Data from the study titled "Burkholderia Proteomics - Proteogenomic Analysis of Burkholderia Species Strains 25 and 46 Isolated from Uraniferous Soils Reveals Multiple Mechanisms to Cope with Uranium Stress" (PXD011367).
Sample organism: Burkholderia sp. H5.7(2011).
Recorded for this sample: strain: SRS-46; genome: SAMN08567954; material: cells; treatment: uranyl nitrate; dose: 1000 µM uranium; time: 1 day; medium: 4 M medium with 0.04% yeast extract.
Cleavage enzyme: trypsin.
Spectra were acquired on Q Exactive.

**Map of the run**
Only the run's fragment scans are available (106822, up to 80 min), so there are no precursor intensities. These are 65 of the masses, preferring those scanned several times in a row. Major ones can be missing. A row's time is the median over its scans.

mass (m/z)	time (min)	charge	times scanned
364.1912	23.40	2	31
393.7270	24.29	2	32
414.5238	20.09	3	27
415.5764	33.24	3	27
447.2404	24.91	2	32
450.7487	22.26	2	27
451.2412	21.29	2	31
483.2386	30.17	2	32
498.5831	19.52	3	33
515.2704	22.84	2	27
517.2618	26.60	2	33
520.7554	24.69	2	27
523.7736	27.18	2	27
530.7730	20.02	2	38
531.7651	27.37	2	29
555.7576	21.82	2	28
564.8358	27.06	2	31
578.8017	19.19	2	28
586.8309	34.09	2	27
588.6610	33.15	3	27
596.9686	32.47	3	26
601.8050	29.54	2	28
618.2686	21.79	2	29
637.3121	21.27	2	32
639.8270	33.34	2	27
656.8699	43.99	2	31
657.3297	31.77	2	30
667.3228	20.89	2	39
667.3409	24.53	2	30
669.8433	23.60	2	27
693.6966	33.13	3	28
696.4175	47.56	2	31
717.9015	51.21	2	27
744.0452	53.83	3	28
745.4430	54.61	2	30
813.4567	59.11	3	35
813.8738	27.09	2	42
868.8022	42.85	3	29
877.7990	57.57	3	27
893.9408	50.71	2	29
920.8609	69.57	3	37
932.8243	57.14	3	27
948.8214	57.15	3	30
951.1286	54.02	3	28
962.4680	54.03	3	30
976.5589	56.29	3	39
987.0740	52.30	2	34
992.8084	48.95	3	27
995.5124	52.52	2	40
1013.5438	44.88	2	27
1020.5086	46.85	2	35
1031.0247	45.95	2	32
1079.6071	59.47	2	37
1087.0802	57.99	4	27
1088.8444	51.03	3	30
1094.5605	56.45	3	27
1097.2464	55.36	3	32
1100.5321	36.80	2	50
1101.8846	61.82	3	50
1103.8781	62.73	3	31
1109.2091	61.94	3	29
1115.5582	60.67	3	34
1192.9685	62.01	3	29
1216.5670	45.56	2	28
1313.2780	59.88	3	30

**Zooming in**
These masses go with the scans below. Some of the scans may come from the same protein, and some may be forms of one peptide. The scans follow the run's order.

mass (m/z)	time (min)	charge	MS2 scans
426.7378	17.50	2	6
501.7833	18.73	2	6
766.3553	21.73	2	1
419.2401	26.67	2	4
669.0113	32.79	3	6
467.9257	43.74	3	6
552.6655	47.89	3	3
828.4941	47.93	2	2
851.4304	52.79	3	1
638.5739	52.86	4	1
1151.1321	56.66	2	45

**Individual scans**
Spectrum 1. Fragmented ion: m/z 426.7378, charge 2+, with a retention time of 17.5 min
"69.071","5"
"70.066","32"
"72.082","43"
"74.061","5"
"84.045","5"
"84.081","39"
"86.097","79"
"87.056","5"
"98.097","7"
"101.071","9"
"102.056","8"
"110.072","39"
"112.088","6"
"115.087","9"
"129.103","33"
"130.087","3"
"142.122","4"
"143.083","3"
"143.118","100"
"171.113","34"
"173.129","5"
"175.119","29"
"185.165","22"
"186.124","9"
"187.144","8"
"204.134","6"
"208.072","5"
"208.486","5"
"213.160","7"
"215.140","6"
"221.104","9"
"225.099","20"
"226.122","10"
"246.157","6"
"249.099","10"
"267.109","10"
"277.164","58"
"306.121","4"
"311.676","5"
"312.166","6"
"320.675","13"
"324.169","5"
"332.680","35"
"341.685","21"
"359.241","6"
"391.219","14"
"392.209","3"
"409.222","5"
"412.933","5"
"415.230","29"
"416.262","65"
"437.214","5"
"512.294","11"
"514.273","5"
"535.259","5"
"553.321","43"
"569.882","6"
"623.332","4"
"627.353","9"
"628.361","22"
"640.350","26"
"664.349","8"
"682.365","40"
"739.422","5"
Peak identities:
175.12: y1 +R
246.16: y2 +A
359.24: y3 +L
416.26: y4 +G
553.32: y5 +H
277.16: y5^2
682.37: y6 +E
341.69: y6^2
391.22: y7^2 +V
171.11: b2 +AV
437.21: b4 +EH
664.35: y6-18
332.68: y6-18^2
143.12: a2
409.22: a4
249.10: int EH-18
267.11: int EH
72.08: immonium V
84.05: immonium E-18
86.10: immonium L/I
102.06: immonium E
110.07: immonium H
112.09: immonium R-17
Top candidate: AVEHGLAR (98%)

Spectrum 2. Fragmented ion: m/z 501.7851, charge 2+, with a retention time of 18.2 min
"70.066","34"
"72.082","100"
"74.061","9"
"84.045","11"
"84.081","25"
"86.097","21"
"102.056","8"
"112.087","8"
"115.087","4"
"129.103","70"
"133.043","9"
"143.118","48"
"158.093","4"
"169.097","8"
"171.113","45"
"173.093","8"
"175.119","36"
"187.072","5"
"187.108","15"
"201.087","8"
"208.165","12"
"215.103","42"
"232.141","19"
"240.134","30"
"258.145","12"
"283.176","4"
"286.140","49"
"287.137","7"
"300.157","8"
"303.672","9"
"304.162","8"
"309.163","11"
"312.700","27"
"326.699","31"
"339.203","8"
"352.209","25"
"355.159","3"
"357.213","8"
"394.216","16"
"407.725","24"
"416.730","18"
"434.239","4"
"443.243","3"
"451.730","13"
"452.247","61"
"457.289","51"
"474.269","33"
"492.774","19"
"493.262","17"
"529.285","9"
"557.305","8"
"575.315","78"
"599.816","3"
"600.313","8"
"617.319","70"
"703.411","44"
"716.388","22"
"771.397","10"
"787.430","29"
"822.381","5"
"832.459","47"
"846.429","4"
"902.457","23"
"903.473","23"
Peak identities:
175.12: y1 +R
304.16: y2 +E
474.27: y4 +GL
575.32: y5 +T
703.41: y6 +K
352.21: y6^2
832.46: y7 +E
416.73: y7^2
452.25: y8^2 +A
171.11: b2 +VA
300.16: b3 +E
158.09: y1-17
287.14: y2-17
557.31: y5-18
407.73: y7-18^2
443.24: y8-18^2
143.12: a2
492.77: precursor-18^2
173.09: int AE-28
201.09: int AE
240.13: int EK-18
258.15: int EK
72.08: immonium V
74.06: immonium T
84.05: immonium E-18
84.08: immonium K-17
86.10: immonium L/I
102.06: immonium E
112.09: immonium R-17
Top candidate: VAEKTGLER (99%)

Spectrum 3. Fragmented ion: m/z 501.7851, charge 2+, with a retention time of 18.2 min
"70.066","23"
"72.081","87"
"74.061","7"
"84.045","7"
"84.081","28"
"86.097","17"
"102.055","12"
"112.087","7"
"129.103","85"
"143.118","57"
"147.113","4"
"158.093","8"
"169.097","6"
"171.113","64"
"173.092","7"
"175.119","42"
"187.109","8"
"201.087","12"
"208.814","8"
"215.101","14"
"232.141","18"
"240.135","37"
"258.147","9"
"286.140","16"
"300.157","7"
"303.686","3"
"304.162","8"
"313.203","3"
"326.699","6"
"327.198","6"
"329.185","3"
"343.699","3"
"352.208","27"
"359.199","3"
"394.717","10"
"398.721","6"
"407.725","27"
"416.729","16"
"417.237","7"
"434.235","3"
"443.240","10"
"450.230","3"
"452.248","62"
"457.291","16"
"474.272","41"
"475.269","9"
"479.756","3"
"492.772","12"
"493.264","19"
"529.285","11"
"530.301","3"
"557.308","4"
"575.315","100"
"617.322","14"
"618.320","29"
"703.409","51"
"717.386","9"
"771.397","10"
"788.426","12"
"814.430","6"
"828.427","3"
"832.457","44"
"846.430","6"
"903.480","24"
The same precursor as scan 2 and at about the same time. Recurring here: scan 2's y2, y4, y5, y6, y6^2, y7, y7^2 and y8^2.
Peak identities:
175.12: y1 +R
304.16: y2 +E
474.27: y4 +GL
575.32: y5 +T
703.41: y6 +K
352.21: y6^2
832.46: y7 +E
416.73: y7^2
903.48: y8 +A
452.25: y8^2
171.11: b2 +VA
300.16: b3 +E
158.09: y1-17
557.31: y5-18
343.70: y6-17^2
407.73: y7-18^2
443.24: y8-18^2
143.12: a2
492.77: precursor-18^2
493.26: precursor-17^2
173.09: int AE-28
201.09: int AE
240.14: int EK-18
258.15: int EK
329.19: int AEK
72.08: immonium V
74.06: immonium T
84.05: immonium E-18
84.08: immonium K-17
86.10: immonium L/I
102.06: immonium E
112.09: immonium R-17
Top candidate: VAEKTGLER (99%)

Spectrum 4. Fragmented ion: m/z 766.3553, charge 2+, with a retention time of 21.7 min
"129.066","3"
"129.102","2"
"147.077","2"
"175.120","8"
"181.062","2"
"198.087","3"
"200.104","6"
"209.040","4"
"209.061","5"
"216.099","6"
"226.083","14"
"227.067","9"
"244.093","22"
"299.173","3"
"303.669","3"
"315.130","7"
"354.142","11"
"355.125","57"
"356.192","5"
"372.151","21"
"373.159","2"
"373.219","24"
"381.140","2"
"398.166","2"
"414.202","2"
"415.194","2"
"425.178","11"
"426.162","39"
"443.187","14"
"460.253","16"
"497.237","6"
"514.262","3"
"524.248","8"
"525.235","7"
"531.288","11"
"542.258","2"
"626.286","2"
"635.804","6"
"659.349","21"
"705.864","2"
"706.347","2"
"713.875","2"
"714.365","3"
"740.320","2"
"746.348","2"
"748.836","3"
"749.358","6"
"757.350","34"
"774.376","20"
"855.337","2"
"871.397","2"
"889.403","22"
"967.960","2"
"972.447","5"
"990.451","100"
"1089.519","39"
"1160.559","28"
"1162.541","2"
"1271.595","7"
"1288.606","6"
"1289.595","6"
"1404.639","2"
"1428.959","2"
Peak identities:
175.12: y1 +R
531.29: y5
1089.52: y11
1160.56: y12 +A
1288.61: y13 +Q
244.09: b3 +GDA
372.15: b4 +Q
443.19: b5 +A
757.35: b9
514.26: y5-17
1271.60: y13-17
635.80: y13-18^2
226.08: b3-18
354.14: b4-18
355.13: b4-17
425.18: b5-18
426.16: b5-17
740.32: b9-17
855.34: b10-17
216.10: a3
415.19: a5
200.10: int AQ
315.13: int DAQ
Top candidate: GDAQAAAATDEPATSR (90%)

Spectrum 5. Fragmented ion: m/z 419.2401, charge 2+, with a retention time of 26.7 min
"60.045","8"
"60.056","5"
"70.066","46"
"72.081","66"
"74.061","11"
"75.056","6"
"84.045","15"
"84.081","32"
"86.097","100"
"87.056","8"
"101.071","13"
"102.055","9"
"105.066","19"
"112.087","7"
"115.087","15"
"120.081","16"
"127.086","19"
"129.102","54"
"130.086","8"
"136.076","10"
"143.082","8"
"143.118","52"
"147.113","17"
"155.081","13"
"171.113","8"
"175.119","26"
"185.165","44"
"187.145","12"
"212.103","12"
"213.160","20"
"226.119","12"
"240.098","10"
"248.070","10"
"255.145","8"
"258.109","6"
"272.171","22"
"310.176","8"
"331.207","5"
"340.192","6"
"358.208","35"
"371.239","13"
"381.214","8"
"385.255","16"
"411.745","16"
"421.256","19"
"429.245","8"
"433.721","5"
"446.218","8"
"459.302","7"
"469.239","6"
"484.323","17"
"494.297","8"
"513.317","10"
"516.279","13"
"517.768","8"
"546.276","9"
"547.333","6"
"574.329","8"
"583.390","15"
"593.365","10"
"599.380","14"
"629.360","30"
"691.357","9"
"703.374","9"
Peak identities: none
Top candidate: not identified

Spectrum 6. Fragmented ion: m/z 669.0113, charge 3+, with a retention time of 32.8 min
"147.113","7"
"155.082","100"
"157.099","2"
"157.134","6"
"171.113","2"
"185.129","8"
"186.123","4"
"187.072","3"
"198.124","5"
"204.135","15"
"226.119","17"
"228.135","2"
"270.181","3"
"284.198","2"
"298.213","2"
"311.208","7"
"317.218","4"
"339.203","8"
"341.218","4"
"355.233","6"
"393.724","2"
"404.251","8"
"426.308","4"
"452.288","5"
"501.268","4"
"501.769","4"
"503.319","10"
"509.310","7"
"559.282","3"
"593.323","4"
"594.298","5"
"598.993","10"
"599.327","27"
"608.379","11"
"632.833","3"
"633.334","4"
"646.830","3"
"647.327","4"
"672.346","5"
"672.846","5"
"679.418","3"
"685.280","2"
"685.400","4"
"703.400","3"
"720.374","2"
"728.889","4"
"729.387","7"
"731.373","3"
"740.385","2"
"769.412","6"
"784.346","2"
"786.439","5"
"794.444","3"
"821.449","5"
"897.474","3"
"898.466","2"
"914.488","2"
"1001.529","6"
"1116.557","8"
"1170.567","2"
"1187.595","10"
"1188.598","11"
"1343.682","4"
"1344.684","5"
Peak identities: none
Top candidate: not identified

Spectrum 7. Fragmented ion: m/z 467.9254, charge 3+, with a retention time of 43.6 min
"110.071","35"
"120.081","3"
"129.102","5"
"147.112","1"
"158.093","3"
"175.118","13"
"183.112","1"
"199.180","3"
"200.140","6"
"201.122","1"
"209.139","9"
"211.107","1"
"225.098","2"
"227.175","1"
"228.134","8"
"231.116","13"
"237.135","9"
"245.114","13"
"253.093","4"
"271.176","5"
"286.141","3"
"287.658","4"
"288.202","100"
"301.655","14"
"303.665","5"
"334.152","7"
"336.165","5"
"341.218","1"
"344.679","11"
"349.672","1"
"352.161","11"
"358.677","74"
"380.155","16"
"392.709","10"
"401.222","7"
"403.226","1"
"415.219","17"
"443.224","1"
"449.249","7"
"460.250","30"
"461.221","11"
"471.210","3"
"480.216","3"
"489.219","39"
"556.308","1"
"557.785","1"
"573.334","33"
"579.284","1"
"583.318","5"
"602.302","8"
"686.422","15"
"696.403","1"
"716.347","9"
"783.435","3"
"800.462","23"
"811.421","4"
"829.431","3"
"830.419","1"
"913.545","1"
Peak identities:
175.12: y1 +R
288.20: y2 +L
686.42: y5 +IER
334.15: b2 +WF
716.35: b6
829.43: b7 +I
557.79: b9^2 +ER
158.09: y1-17
271.18: y2-17
811.42: b7-18
286.14: int IDG
120.08: immonium F
Top candidate: WFPIDGIERLR (80%)

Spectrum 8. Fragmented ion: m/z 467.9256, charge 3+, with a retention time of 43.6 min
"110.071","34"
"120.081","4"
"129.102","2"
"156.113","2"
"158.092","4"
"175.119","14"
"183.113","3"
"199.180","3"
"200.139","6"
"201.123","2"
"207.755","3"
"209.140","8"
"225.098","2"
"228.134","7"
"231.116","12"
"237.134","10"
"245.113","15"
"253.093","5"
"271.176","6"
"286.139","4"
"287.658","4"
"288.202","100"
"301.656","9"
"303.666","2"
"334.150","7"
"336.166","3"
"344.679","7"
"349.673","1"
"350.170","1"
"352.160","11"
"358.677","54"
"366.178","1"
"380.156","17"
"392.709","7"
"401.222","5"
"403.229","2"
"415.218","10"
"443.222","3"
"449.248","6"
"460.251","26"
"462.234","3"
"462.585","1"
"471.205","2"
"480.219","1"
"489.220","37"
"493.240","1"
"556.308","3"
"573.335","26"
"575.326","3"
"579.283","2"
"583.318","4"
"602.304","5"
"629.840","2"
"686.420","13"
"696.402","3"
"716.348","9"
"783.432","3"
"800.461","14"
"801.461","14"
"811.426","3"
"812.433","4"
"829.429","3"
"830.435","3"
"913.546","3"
Peak identities:
175.12: y1 +R
288.20: y2 +L
686.42: y5 +IER
334.15: b2 +WF
716.35: b6
829.43: b7 +I
158.09: y1-17
271.18: y2-17
811.43: b7-18
286.14: int IDG
120.08: immonium F
830.44: b7 iso1
Top candidate: WFPIDGIERLR (80%)

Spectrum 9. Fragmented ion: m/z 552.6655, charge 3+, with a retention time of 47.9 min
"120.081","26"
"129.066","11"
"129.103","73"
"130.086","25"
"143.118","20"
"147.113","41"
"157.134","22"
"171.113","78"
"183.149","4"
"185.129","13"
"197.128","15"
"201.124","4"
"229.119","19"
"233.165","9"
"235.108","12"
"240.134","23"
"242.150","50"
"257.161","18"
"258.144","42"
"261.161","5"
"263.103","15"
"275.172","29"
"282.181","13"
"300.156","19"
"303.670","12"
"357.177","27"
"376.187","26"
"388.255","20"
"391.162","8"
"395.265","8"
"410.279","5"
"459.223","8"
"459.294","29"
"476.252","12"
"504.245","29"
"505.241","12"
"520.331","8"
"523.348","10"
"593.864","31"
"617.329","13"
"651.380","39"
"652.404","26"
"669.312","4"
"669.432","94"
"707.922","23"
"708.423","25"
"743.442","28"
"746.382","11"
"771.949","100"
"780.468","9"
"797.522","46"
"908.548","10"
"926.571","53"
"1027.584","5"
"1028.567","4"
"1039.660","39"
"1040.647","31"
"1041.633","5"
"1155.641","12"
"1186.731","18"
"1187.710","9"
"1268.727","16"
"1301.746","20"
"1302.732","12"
Peak identities:
147.11: y1 +K
275.17: y2 +Q
388.26: y3 +L
459.29: y4 +A
669.43: y6 +PI
797.52: y7 +K
926.57: y8 +E
1039.66: y9 +L
520.33: y9^2
1186.73: y10 +F
593.86: y10^2
1301.75: y11 +D
651.38: y11^2
707.92: y12^2 +L
743.44: y13^2 +A
771.95: y14^2 +G
171.11: b2 +IG
242.15: b3 +A
617.33: b6 +LDF
1268.73: b12
129.10: y1-18
130.09: y1-17
257.16: y2-18
258.14: y2-17
652.40: y6-17
908.55: y8-18
143.12: a2
129.07: int GA
157.13: int AL-28
185.13: int AL
201.12: int LD-28
229.12: int LD
233.17: int FL-28
235.11: int DF-28
261.16: int FL
263.10: int DF
282.18: int PIA
300.16: int ALD
357.18: int GALD
376.19: int LDF
395.27: int PIAL
410.28: int KPIA
120.08: immonium F
708.42: y12^2 iso1
Top candidate: IGALDFLEKPIALQK (99%)

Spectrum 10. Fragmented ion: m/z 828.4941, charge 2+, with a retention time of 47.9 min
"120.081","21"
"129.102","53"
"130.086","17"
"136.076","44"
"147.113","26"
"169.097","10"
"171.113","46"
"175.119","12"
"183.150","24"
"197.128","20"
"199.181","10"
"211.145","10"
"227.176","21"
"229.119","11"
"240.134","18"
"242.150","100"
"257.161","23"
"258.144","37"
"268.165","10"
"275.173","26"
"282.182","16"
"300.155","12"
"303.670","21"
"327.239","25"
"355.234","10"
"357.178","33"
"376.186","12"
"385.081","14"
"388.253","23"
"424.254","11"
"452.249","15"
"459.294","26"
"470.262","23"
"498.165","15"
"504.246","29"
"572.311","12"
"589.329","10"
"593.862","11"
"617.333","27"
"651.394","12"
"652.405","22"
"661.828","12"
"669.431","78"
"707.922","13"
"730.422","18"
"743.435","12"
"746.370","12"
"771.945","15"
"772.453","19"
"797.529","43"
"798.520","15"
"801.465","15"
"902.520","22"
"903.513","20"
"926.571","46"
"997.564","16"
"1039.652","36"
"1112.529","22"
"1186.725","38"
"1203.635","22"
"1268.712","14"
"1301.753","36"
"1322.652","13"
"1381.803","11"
Same neutral mass as scan 9, at another charge and at about the same time. The peaks in common include scan 9's y8, y9, y10, y10^2, y11, y12^2, y13^2 and y14^2.
Peak identities:
147.11: y1 +K
275.17: y2 +Q
388.25: y3 +L
459.29: y4 +A
669.43: y6 +PI
797.53: y7 +K
926.57: y8 +E
1039.65: y9 +L
1186.73: y10 +F
593.86: y10^2
1301.75: y11 +D
707.92: y12^2 +L
743.44: y13^2 +A
771.95: y14^2 +G
171.11: b2 +IG
242.15: b3 +A
355.23: b4 +L
470.26: b5 +D
617.33: b6 +F
730.42: b7 +L
1268.71: b12
1381.80: b13 +L
129.10: y1-18
130.09: y1-17
257.16: y2-18
258.14: y2-17
652.41: y6-17
452.25: b5-18
327.24: a4
183.15: int PI-28
211.15: int PI
229.12: int LD
282.18: int PIA
300.16: int ALD
357.18: int GALD
376.19: int LDF
120.08: immonium F
772.45: y14^2 iso1
Top candidate: IGALDFLEKPIALQK (99%)

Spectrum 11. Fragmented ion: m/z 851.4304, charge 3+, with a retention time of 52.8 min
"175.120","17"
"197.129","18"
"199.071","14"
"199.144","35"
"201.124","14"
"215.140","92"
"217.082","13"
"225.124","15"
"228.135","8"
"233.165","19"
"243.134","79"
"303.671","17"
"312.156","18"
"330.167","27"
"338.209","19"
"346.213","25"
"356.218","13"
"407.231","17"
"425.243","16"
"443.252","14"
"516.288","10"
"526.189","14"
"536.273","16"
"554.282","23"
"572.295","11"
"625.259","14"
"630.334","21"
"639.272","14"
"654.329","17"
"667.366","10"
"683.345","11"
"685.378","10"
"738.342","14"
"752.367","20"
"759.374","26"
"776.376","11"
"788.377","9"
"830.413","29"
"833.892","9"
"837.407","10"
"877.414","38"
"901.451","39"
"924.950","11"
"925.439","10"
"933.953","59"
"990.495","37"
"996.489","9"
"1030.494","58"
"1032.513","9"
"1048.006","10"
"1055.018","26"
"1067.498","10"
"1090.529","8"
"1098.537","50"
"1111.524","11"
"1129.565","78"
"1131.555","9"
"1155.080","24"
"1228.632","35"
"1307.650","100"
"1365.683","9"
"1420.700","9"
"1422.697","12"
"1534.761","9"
Peak identities:
175.12: y1 +R
516.29: y5
630.33: y6 +N
759.37: y7 +E
830.41: y8 +A
901.45: y9 +A
1030.49: y10 +E
1228.63: y12 +VV
1365.68: y13 +H
683.35: y13^2
776.38: y15^2 +EG
833.89: y16^2 +D
877.41: y17^2 +S
933.95: y18^2 +L
990.50: y19^2 +I
1055.02: y20^2 +E
1098.54: y21^2 +S
1155.08: y22^2 +L
243.13: b2 +EL
356.22: b3 +L
443.25: b4 +S
572.30: b5 +E
685.38: b6 +I
1129.57: b10
1422.70: b13 +GHV
924.95: y18-18^2
925.44: y18-17^2
225.12: b2-18
338.21: b3-18
425.24: b4-18
554.28: b5-18
667.37: b6-18
215.14: a2
199.07: int SE-18
199.14: int VV
201.12: int LS
217.08: int SE
312.16: int LSE-18
330.17: int LSE
Top candidate: ELLSEILSDEGHVVEAAENAQAAR via the M+1 peak (99%)

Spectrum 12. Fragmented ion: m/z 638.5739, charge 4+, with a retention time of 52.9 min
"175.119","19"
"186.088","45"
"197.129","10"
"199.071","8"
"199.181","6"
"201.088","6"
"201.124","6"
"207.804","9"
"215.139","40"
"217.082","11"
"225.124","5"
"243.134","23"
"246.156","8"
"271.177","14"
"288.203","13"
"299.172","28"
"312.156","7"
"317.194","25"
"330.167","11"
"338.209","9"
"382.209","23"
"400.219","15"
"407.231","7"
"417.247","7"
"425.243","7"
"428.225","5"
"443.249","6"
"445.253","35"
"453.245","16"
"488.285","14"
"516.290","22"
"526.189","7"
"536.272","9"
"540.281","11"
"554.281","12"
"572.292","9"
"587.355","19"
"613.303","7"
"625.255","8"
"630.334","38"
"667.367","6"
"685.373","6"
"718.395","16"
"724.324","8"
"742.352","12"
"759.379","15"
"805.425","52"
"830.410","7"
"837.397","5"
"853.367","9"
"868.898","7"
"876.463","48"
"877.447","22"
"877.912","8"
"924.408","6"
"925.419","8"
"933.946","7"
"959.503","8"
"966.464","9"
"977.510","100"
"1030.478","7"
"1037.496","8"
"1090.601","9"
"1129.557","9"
Peak identities:
175.12: y1 +R
246.16: y2 +A
317.19: y3 +A
445.25: y4 +Q
516.29: y5 +A
630.33: y6 +N
759.38: y7 +E
830.41: y8 +A
1030.48: y10 +EA
933.95: y18^2
243.13: b2 +EL
443.25: b4 +LS
572.29: b5 +E
685.37: b6 +I
1129.56: b10
428.23: y4-17
613.30: y6-17
742.35: y7-17
868.90: y17-17^2
225.12: b2-18
338.21: b3-18
425.24: b4-18
554.28: b5-18
667.37: b6-18
215.14: a2
312.16: int LSE-18
330.17: int LSE
Top candidate: ELLSEILSDEGHVVEAAENAQAAR (99%)

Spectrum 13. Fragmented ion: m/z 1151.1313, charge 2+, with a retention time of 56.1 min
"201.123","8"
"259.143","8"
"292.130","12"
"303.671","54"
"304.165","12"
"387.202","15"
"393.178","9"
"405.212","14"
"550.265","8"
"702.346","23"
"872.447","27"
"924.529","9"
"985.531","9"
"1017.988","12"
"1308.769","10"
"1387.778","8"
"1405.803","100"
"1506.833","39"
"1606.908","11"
Peak identities: none
Top candidate: none found

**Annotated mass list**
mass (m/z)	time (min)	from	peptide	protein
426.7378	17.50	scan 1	AVEHGLAR	Bacterial regulatory, Fis family protein (A0AA89CJP2)
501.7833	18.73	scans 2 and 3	VAEKTGLER	Bacterial regulatory, Fis family protein (A0AA89CJP2)
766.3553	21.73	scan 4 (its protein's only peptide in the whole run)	GDAQAAAATDEPATSR	Flagellar hook-length control protein (A0A1B4PVP1) (rests on one peptide)
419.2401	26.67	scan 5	unknown	-
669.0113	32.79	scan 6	unknown	-
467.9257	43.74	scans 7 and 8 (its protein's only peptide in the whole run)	WFPIDGIERLR (uncertain)	NUDIX domain protein (A0AA88YU33), if the peptide is right (rests on one peptide)
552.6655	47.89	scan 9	IGALDFLEKPIALQK	Bacterial regulatory, Fis family protein (A0AA89CJP2)
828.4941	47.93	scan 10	IGALDFLEKPIALQK	Bacterial regulatory, Fis family protein (A0AA89CJP2)
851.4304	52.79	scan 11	ELLSEILSDEGHVVEAAENAQAAR via the M+1 peak	Bacterial regulatory, Fis family protein (A0AA89CJP2)
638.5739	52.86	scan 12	ELLSEILSDEGHVVEAAENAQAAR	Bacterial regulatory, Fis family protein (A0AA89CJP2)
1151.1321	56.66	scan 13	unknown	-

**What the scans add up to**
- Scans 1, 2, 3, 9, 10, 11 and 12: 4 peptides of Bacterial regulatory, Fis family protein (DM43_6410, A0AA89CJP2, Burkholderia cepacia). These scans cover residues 15-38, 95-109, 113-120 and 202-210 of its 233 residues.